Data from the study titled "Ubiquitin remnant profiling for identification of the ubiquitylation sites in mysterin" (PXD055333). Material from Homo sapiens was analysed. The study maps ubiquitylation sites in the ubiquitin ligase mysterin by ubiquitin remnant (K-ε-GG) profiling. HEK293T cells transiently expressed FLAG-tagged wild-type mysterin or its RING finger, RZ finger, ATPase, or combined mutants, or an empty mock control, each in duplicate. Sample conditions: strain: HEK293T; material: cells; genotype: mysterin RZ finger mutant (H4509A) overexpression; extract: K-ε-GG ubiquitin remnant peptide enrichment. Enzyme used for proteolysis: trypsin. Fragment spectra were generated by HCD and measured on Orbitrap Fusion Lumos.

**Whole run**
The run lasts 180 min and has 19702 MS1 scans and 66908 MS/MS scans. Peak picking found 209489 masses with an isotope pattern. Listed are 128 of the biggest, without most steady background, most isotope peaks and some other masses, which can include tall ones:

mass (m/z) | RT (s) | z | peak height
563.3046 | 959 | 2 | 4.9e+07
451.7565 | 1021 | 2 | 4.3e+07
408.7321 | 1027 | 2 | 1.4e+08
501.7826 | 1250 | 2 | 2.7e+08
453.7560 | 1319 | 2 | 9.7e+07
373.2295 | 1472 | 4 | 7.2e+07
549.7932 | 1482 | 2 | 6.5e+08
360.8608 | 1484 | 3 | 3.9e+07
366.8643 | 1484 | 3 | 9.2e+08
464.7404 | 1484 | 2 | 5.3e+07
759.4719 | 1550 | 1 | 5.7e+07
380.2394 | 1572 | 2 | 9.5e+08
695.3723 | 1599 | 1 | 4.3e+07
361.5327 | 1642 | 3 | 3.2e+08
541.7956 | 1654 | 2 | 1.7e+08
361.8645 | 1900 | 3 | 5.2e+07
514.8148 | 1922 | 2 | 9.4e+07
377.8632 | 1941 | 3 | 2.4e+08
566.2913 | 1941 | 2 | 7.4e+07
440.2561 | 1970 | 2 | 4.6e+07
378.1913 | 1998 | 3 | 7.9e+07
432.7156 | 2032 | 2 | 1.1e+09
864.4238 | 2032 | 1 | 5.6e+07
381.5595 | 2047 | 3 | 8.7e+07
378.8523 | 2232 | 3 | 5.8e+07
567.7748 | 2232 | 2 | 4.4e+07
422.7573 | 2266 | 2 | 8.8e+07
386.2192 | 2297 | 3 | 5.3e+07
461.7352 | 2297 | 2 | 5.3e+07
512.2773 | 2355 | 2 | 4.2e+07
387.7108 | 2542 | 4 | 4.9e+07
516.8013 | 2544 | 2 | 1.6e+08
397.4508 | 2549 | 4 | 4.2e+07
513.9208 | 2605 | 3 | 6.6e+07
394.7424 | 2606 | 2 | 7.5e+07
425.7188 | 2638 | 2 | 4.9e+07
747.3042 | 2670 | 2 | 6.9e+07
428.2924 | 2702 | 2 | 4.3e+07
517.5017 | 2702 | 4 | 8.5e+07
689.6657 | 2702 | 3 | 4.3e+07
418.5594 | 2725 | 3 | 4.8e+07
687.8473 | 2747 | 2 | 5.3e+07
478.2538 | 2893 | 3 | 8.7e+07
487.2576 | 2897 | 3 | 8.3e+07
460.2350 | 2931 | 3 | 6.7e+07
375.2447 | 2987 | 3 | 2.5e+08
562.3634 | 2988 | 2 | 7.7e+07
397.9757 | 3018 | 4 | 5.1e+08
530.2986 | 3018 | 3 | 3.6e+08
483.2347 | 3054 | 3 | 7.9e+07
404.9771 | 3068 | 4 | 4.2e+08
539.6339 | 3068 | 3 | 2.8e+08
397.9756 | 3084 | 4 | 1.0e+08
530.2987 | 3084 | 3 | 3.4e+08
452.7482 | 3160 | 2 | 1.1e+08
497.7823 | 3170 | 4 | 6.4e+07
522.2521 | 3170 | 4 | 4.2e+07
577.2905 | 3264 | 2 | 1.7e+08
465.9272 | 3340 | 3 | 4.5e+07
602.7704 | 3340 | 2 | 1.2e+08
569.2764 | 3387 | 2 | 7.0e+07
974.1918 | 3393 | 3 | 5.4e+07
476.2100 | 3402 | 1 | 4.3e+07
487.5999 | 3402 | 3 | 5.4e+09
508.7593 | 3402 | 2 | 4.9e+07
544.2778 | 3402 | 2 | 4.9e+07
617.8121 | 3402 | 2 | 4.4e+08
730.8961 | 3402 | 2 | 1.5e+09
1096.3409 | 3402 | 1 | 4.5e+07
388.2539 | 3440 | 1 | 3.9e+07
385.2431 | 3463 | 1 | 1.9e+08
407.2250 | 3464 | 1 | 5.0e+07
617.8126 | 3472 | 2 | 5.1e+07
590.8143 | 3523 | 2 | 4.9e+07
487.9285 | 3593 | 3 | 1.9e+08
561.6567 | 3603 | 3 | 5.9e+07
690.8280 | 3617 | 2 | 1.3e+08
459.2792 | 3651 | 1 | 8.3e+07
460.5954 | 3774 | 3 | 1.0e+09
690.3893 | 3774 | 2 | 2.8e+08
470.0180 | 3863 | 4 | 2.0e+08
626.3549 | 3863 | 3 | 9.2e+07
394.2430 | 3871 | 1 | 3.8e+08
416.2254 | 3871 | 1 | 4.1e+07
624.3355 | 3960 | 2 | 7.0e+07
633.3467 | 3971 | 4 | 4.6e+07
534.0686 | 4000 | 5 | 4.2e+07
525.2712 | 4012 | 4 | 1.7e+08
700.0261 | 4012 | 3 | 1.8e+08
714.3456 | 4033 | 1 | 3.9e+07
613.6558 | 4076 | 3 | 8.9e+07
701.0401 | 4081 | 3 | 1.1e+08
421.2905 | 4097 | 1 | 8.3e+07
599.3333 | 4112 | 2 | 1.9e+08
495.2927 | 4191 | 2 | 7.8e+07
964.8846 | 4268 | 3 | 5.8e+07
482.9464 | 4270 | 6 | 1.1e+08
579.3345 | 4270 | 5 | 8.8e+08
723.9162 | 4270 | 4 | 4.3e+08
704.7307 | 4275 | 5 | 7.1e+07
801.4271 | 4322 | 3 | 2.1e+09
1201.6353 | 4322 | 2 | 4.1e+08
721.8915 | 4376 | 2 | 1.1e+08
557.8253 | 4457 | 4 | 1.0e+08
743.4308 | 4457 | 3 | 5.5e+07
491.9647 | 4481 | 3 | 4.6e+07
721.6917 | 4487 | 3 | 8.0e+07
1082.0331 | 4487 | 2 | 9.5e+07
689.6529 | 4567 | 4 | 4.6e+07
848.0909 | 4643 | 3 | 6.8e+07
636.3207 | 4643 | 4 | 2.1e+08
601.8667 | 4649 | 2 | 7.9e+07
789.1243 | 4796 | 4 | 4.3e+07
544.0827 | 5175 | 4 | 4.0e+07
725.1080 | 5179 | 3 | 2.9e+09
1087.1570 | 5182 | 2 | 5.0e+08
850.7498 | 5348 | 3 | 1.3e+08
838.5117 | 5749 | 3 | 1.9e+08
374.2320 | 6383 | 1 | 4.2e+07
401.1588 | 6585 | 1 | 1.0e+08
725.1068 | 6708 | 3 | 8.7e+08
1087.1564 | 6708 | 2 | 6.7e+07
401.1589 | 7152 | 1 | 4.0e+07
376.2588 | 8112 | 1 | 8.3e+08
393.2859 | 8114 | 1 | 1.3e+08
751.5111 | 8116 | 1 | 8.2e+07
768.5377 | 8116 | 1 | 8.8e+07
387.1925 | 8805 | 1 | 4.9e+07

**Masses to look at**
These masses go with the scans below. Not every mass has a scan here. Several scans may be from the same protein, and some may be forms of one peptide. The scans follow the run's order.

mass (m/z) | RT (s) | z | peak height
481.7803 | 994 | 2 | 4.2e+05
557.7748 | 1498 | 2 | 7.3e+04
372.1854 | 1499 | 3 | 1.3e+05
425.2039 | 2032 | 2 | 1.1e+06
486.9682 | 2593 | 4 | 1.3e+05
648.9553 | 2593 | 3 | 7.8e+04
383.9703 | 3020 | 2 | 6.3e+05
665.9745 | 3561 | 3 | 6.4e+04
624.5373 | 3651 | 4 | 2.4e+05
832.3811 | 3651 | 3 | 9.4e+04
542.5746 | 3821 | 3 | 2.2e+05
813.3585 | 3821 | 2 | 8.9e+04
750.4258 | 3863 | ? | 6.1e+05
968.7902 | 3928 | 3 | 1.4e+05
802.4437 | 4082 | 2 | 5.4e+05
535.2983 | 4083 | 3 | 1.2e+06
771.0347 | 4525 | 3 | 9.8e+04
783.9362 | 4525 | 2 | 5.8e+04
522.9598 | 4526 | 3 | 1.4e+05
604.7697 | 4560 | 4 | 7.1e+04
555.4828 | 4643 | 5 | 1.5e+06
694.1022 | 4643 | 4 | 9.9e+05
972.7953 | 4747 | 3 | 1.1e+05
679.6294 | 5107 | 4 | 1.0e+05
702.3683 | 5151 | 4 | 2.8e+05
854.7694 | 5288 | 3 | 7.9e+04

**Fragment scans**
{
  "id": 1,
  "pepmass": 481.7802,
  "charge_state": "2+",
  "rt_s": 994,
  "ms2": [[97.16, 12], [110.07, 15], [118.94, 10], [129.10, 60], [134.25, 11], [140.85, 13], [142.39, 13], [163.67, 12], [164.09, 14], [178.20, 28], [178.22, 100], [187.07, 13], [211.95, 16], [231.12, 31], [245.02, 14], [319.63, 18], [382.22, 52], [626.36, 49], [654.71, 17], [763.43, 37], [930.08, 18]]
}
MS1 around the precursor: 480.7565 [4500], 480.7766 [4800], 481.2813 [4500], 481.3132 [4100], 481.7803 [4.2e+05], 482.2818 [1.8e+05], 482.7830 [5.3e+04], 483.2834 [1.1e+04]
Candidate: no peptide assigned

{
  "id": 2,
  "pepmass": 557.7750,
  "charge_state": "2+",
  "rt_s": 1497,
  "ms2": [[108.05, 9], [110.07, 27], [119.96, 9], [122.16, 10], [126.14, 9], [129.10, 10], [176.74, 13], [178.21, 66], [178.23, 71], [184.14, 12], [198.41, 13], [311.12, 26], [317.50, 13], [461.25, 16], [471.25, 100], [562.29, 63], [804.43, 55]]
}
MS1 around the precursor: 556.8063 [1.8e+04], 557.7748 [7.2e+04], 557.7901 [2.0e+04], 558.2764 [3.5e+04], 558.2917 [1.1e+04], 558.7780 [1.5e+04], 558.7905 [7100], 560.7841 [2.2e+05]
Candidate: [+42.0106]-MHK[+114.0429]TASQR, 0.99
Marked peaks:
| m/z | ion |
|---|---|
| 471.25 | y7^2 |
| 562.29 | y5 |
| 804.43 | y6 |
| 110.07 | immonium H |
| 311.12 | b2 |
| 461.25 | y4 |

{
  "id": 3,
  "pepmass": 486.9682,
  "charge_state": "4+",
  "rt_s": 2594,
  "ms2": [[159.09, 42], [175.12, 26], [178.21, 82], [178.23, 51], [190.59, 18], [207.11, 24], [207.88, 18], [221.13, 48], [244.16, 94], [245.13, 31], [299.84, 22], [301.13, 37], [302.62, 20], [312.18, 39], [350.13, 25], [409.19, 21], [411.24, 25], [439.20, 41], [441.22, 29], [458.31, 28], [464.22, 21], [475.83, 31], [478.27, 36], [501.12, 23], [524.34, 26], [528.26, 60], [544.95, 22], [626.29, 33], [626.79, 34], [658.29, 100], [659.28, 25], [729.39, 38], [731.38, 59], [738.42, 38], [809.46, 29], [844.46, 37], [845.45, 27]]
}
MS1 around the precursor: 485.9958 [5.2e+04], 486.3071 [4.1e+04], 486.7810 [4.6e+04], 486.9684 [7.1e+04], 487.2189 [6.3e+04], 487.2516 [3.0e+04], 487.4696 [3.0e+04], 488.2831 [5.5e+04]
Candidate: LSNWEPK[+114.0429]DDAM[+15.9949]SEHR, 0.90
Marked peaks:
| m/z | ion |
|---|---|
| 658.29 | y10^2 |
| 528.26 | y4 |
| 159.09 | immonium W |
| 439.20 | y10^3 |
| 312.18 | y2 |
| 626.79 | b10-H2O^2 |
| 626.29 | y10-CH4SO^2 |
| 441.22 | y3 |
| 175.12 | y1 |

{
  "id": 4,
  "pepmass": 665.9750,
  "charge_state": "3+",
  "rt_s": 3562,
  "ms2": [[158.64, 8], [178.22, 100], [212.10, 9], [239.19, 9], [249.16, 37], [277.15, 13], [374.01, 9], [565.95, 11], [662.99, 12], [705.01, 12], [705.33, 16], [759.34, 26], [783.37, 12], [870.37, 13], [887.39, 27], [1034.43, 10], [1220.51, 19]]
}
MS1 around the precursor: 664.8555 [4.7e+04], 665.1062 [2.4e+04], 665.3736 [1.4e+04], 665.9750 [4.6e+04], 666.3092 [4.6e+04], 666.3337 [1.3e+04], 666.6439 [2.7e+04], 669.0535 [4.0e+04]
Candidate: LYQEK[+114.0429]DAFQEEYYR, 0.90
Marked peaks:
| m/z | ion |
|---|---|
| 249.16 | a2 |
| 887.39 | y6 |
| 759.34 | y5 |
| 1220.51 | y9 |
| 870.37 | y6-NH3 |
| 277.15 | b2 |

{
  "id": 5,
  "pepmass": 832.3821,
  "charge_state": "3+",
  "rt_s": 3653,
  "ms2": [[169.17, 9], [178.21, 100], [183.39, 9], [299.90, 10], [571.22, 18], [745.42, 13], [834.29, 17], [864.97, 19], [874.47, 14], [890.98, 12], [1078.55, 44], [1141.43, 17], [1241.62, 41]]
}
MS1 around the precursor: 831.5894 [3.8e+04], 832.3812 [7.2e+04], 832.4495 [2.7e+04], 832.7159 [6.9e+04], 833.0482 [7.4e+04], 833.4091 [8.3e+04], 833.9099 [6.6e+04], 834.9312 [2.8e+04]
Candidate: GNHETDNMNQIYGFEGEVK[+114.0429]AK, 0.85
Marked peaks:
| m/z | ion |
|---|---|
| 1078.55 | y9 |
| 1241.62 | y10 |
| 571.22 | b10^2 |
| 1141.43 | b10 |
| 745.42 | y6 |

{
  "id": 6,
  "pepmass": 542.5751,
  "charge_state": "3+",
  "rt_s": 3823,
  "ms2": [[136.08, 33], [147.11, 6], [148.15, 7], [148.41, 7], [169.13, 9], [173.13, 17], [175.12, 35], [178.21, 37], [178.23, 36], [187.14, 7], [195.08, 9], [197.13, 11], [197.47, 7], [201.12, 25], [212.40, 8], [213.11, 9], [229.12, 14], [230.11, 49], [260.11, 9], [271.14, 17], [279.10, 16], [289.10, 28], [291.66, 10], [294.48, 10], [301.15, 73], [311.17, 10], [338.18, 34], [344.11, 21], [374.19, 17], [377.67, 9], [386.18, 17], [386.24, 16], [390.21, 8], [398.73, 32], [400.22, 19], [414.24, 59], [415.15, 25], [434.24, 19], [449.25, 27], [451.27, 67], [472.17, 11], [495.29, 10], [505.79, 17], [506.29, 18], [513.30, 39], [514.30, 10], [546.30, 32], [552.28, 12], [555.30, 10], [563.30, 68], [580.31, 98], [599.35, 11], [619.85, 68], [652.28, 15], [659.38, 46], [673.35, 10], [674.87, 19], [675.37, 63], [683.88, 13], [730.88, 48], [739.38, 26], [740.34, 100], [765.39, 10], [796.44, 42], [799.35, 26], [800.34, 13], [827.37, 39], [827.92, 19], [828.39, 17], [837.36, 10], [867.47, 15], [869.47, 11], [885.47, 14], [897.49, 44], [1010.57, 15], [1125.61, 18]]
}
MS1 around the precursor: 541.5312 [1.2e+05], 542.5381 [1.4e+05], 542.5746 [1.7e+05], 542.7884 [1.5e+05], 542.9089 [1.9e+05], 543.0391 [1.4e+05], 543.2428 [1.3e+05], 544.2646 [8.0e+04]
Candidate: MK[+114.0429]YDFSC[+57.0215]ELYR, 0.99
Marked peaks:
| m/z | ion |
|---|---|
| 740.34 | y5 |
| 580.31 | y4 |
| 451.27 | y3 |
| 827.37 | y6 |
| 175.12 | y1 |
| 338.18 | y2 |
| 136.08 | immonium Y |
| 799.35 | b5 |
| 434.24 | y3-NH3 |
| 374.19 | b2 |
| 652.28 | b4 |

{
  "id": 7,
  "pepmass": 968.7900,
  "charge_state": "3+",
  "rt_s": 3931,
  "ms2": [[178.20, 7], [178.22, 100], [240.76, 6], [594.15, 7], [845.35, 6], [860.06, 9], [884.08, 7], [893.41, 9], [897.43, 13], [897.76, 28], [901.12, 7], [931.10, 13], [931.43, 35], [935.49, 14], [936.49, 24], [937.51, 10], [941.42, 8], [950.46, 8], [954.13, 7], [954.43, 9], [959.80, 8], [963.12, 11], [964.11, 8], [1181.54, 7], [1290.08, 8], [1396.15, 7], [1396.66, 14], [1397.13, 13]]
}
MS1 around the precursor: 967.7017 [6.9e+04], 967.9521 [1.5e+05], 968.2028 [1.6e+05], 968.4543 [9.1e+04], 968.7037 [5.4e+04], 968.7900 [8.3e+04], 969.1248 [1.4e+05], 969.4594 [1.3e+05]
Candidate: unidentified

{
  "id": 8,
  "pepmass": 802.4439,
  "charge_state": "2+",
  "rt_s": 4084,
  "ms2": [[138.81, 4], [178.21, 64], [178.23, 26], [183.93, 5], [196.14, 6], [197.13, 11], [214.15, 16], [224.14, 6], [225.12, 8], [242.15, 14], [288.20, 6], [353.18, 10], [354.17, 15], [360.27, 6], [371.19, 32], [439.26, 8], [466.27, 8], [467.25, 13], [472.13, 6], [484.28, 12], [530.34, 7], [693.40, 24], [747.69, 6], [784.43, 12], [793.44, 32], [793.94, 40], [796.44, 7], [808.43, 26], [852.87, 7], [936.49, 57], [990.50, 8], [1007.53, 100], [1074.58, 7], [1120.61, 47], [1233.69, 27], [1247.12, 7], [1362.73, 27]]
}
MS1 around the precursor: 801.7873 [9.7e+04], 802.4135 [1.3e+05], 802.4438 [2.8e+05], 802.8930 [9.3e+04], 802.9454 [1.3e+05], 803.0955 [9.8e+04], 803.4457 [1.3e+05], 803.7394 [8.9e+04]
Candidate: QLELLAQDYK[+114.0429]LR, 0.99
Marked peaks:
| m/z | ion |
|---|---|
| 1007.53 | y7 |
| 936.49 | y6 |
| 1120.61 | y8 |
| 793.94 | p-NH3^2 |
| 793.44 | p-H2O^2 |
| 371.19 | b3 |
| 1233.69 | y9 |
| 1362.73 | y10 |
| 808.43 | y5 |
| 693.40 | y4 |
| 214.15 | a2 |
| 354.17 | b3-NH3 |
| 242.15 | b2 |
| 467.25 | b4-NH3 |
| 484.28 | b4 |
| 353.18 | b3-H2O |
| 990.50 | y7-NH3 |
| 225.12 | b2-NH3 |
| 466.27 | b4-H2O |
| 530.34 | y3 |
| 224.14 | b2-H2O |
| 288.20 | y2 |

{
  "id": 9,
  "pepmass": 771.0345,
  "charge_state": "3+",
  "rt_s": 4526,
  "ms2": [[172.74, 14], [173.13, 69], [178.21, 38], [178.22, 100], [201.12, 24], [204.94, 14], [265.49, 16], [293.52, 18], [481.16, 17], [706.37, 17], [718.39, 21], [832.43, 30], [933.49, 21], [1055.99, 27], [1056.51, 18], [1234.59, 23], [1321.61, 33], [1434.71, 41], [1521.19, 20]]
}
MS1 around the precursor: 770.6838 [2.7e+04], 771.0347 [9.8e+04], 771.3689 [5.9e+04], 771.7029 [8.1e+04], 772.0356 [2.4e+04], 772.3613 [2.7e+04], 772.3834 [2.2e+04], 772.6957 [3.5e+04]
Candidate: SIMEDSTILSDWTNSNK[+114.0429]QK, 0.90
Marked peaks:
| m/z | ion |
|---|---|
| 173.13 | a2 |
| 1434.71 | y11 |
| 1321.61 | y10 |
| 832.43 | y6 |
| 1055.99 | y17^2 |
| 201.12 | b2 |
| 1234.59 | y9 |
| 933.49 | y7 |
| 718.39 | y5 |

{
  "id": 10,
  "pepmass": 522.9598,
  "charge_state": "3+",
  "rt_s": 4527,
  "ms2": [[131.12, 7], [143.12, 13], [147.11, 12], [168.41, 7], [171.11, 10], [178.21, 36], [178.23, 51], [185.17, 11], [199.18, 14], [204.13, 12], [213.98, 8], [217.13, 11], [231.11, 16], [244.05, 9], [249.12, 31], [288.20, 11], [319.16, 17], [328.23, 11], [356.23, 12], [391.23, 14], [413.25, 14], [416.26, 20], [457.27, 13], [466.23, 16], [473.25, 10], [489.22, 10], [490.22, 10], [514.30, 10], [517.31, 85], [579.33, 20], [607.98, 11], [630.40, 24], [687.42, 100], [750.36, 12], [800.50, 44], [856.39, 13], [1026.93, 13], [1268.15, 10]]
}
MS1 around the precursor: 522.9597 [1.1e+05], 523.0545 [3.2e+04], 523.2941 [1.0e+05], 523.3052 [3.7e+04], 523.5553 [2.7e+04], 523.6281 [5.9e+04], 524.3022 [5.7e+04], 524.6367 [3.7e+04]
Candidate: EFFTK[+114.0429]LGITQLR, 0.99
Marked peaks:
| m/z | ion |
|---|---|
| 687.42 | y6 |
| 517.31 | y4 |
| 800.50 | y7 |
| 249.12 | a2 |
| 630.40 | y5 |
| 416.26 | y3 |
| 413.25 | internal-K[+114.0429]LG |
| 143.12 | internal-LG-CO |
| 356.23 | internal-K[+114.0429]L |
| 288.20 | y2 |
| 328.23 | internal-K[+114.0429]L-CO |
| 514.30 | internal-TK[+114.0429]LG |
| 171.11 | internal-LG |

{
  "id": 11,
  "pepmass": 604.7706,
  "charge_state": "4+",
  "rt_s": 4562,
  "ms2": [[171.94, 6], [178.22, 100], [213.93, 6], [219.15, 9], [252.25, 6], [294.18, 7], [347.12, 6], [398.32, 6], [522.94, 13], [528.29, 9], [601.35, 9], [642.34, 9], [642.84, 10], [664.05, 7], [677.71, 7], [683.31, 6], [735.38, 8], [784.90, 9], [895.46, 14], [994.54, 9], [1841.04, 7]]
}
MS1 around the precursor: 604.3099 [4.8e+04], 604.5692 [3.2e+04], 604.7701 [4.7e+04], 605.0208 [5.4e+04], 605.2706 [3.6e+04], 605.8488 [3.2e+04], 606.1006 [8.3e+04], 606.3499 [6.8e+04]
Candidate: C[+57.0215]WESGDDPWVEHAK[+114.0429]WFPR, 0.90
Marked peaks:
| m/z | ion |
|---|---|
| 522.94 | y11^3 |
| 642.84 | y9^2 M+1 |
| 642.34 | y9^2 |
| 528.29 | y7^2 |
| 735.38 | y10^2 |
| 347.12 | b2 |

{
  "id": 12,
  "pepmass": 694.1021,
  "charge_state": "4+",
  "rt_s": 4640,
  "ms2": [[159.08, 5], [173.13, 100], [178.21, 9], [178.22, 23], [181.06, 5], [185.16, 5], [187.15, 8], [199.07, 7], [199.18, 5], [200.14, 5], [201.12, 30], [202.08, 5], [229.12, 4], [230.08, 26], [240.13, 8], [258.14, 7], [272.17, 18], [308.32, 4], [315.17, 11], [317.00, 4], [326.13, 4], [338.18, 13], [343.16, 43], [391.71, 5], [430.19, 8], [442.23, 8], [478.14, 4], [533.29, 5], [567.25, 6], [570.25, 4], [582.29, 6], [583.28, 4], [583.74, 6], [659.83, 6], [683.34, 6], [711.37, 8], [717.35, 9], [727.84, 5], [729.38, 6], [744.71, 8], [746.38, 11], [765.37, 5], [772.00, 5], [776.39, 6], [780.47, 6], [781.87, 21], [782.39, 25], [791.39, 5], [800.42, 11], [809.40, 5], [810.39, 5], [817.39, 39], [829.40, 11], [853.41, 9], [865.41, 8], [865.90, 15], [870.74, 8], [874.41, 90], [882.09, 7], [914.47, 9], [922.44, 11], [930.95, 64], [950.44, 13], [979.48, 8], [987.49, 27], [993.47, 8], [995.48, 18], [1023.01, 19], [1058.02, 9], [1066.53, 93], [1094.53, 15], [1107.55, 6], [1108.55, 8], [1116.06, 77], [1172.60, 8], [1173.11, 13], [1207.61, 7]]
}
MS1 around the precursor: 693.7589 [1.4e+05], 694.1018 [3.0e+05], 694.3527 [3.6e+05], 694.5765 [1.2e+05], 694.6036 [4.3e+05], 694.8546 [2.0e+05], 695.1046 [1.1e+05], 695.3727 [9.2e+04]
Candidate: TVNDIVSALLNAEDEK[+114.0429]REEEKEK, 0.90 / TVNDIVSALLNAEDEKREEEK[+114.0429]EK, 0.05
The peaks do not settle the modification site.
Marked peaks under the best match:
| m/z | ion |
|---|---|
| 173.13 | a2 |
| 1066.53 | y17^2 |
| 874.41 | y13^2 |
| 1116.06 | y18^2 |
| 930.95 | y14^2 |
| 343.16 | internal-NDI |
| 817.39 | y12^2 |
| 201.12 | b2 |
| 987.49 | y15^2 |
| 230.08 | internal-ND |
| 781.87 | y11^2 |
| 1023.01 | y16^2 |
| 865.90 | y13-NH3^2 |
| 1173.11 | y19^2 M+1 |
| 315.17 | b3 |
| 922.44 | y14-NH3^2 |
| 800.42 | b8 |
| 717.35 | y10^2 |
| 1058.02 | y17-NH3^2 |
| 442.23 | internal-VNDI |
| 430.19 | b4 |
| 1172.60 | y19^2 |
| 865.41 | y13-H2O^2 |
| 258.14 | y2-H2O |
| 659.83 | y9^2 |
| 1107.55 | y18-NH3^2 |
| 729.38 | b7 |
| 159.08 | internal-SA |
| 533.29 | y4 |
| 791.39 | y6 |
| 202.08 | internal-ND-CO |
| 229.12 | internal-DI |
| 583.28 | y13^3 |

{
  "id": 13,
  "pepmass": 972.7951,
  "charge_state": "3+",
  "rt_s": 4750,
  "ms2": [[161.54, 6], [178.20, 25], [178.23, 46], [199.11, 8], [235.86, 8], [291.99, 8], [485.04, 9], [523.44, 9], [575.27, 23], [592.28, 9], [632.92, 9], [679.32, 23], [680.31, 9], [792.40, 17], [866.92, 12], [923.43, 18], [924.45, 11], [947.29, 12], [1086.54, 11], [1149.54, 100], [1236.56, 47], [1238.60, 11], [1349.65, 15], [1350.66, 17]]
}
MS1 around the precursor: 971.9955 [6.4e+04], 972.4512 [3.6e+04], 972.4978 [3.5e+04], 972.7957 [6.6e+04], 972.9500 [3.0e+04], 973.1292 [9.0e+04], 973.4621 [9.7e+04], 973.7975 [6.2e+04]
Candidate: GSAFSTSISK[+114.0429]QETELSPEMISSGSWR, 0.90
Marked peaks:
| m/z | ion |
|---|---|
| 1149.54 | y10 |
| 1236.56 | y11 |
| 575.27 | y10^2 |
| 679.32 | y6 |
| 923.43 | y8 |
| 792.40 | y7 |
| 1350.66 | y12 M+1 |
| 1349.65 | y12 |
| 924.45 | b17-NH3^2 |
| 592.28 | y5 |

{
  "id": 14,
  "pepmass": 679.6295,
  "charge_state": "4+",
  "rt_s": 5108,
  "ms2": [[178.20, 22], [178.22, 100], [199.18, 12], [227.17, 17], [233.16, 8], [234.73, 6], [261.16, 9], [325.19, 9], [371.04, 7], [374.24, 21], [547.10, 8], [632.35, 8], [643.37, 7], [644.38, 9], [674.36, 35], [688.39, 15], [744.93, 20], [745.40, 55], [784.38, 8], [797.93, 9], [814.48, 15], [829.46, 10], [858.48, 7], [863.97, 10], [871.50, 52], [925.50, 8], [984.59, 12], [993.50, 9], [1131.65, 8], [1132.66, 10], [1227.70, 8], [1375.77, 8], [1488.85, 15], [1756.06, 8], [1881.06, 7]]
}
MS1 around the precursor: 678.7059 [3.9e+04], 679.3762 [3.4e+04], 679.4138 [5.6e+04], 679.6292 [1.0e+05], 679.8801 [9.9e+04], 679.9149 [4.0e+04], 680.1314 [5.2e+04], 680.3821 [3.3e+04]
Candidate: IPLNPYLNLHSLLPASNLAGK[+114.0429]EAR, 0.90
Marked peaks:
| m/z | ion |
|---|---|
| 745.40 | y6 |
| 674.36 | y5 |
| 744.93 | b13^2 |
| 688.39 | b12^2 |
| 1488.85 | b13 |
| 863.97 | b16-NH3^2 |
| 325.19 | internal-PLN |
| 1375.77 | b12 |
| 925.50 | b8 |
| 858.48 | y7 |

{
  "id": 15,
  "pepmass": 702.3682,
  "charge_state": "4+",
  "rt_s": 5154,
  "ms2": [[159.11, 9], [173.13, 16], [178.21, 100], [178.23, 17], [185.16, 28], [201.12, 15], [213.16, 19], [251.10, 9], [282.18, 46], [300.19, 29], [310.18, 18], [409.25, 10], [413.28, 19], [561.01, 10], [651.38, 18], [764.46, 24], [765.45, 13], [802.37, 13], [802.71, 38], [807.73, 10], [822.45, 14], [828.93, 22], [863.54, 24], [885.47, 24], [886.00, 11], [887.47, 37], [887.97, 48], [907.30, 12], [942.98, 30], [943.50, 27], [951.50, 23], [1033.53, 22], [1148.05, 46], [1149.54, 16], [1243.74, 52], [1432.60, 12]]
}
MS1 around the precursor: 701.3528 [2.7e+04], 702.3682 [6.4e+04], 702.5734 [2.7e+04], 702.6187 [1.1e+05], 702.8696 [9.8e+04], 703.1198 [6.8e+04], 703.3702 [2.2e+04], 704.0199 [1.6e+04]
Candidate: LSVLVDDYQMDFHPSPVVLK[+114.0429]VYK, 0.99
Marked peaks:
| m/z | ion |
|---|---|
| 1243.74 | y10 |
| 887.97 | y14^2 M+1 |
| 1148.05 | y18^2 |
| 282.18 | b3-H2O |
| 887.47 | y14^2 |
| 942.98 | y15-NH3^2 |
| 300.19 | b3 |
| 185.16 | internal-VL-CO |
| 863.54 | y6 |
| 764.46 | y5 |
| 951.50 | y15^2 |
| 1033.53 | b9 |
| 213.16 | internal-VL |
| 413.28 | b4 |
| 651.38 | y4 |
| 310.18 | y2 |
| 173.13 | a2 |
| 201.12 | b2 |
| 409.25 | y3 |

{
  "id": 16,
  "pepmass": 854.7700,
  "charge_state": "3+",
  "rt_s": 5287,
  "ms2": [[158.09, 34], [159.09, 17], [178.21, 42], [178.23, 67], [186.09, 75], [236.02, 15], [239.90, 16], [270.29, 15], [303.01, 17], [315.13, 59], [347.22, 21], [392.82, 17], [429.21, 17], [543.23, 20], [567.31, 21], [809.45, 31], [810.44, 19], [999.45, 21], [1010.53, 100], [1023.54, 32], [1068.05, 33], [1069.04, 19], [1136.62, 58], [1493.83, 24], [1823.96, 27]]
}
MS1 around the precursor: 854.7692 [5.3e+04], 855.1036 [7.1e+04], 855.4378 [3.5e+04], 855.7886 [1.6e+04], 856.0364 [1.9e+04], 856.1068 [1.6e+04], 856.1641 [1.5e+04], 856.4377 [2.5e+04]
Candidate: NAELDPVTTEEQVLDVK[+114.0429]GYLSK, 0.90
Marked peaks:
| m/z | ion |
|---|---|
| 1010.53 | y17^2 |
| 186.09 | b2 |
| 315.13 | b3 |
| 1136.62 | y9 |
| 158.09 | a2 |
| 1068.05 | y18^2 |
| 1023.54 | y8 |
| 809.45 | y6 |
| 1823.96 | y15 |
| 567.31 | y5 |
| 347.22 | y3 |
| 543.23 | b5 |

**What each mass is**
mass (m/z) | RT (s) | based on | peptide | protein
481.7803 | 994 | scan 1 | unassigned | -
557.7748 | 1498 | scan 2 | [+42.0106]-MHK[+114.0429]TASQR | BIRC2
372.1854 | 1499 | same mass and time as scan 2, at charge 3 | [+42.0106]-MHK[+114.0429]TASQR | BIRC2
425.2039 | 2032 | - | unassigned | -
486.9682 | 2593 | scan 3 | LSNWEPK[+114.0429]DDAM[+15.9949]SEHR | BIRC2
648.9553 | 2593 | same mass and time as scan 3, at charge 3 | LSNWEPK[+114.0429]DDAM[+15.9949]SEHR | BIRC2
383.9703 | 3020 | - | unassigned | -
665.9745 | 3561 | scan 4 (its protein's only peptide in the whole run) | LYQEK[+114.0429]DAFQEEYYR | AGPAT4 (rests on one peptide)
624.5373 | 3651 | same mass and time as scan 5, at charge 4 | GNHETDNMNQIYGFEGEVK[+114.0429]AK | PPP5C
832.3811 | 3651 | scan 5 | GNHETDNMNQIYGFEGEVK[+114.0429]AK | PPP5C
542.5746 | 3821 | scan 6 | MK[+114.0429]YDFSC[+57.0215]ELYR | BIRC2
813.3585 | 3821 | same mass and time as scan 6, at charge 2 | MK[+114.0429]YDFSC[+57.0215]ELYR | BIRC2
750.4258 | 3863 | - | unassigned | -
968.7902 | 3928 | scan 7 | unassigned | -
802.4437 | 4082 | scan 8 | QLELLAQDYK[+114.0429]LR | MFN2
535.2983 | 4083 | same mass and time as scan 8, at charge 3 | QLELLAQDYK[+114.0429]LR | MFN2
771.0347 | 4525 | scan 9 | SIMEDSTILSDWTNSNK[+114.0429]QK | BIRC2
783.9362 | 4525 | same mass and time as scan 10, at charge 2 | EFFTK[+114.0429]LGITQLR | FARSA
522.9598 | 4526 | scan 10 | EFFTK[+114.0429]LGITQLR | FARSA
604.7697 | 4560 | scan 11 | C[+57.0215]WESGDDPWVEHAK[+114.0429]WFPR | BIRC2
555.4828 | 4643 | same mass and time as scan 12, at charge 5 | TVNDIVSALLNAEDEK[+114.0429]REEEKEK (site uncertain) | BIRC2
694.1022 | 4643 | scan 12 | TVNDIVSALLNAEDEK[+114.0429]REEEKEK (site uncertain) | BIRC2
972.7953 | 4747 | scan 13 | GSAFSTSISK[+114.0429]QETELSPEMISSGSWR | FARSA
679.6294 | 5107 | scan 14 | IPLNPYLNLHSLLPASNLAGK[+114.0429]EAR | RAVER1
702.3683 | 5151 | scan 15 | LSVLVDDYQMDFHPSPVVLK[+114.0429]VYK | MFN2
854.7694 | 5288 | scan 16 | NAELDPVTTEEQVLDVK[+114.0429]GYLSK | MFN2

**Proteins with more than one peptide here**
- Scans 2, 3, 6, 9, 11 and 12: 6 peptides of Baculoviral IAP repeat-containing protein 2 (BIRC2, Q13490). These scans cover residues 1-8, 20-49, 227-241, 315-332 and 426-448 of its 618 residues.
- Scans 8, 15 and 16: 3 peptides of Mitofusin-2 (MFN2, O95140). These scans cover residues 63-84, 407-418 and 441-463 of its 757 residues.
- Scans 10 and 13: 2 peptides of Phenylalanine--tRNA ligase alpha subunit (FARSA, Q9Y285). These scans cover residues 178-203 and 393-404 of its 508 residues.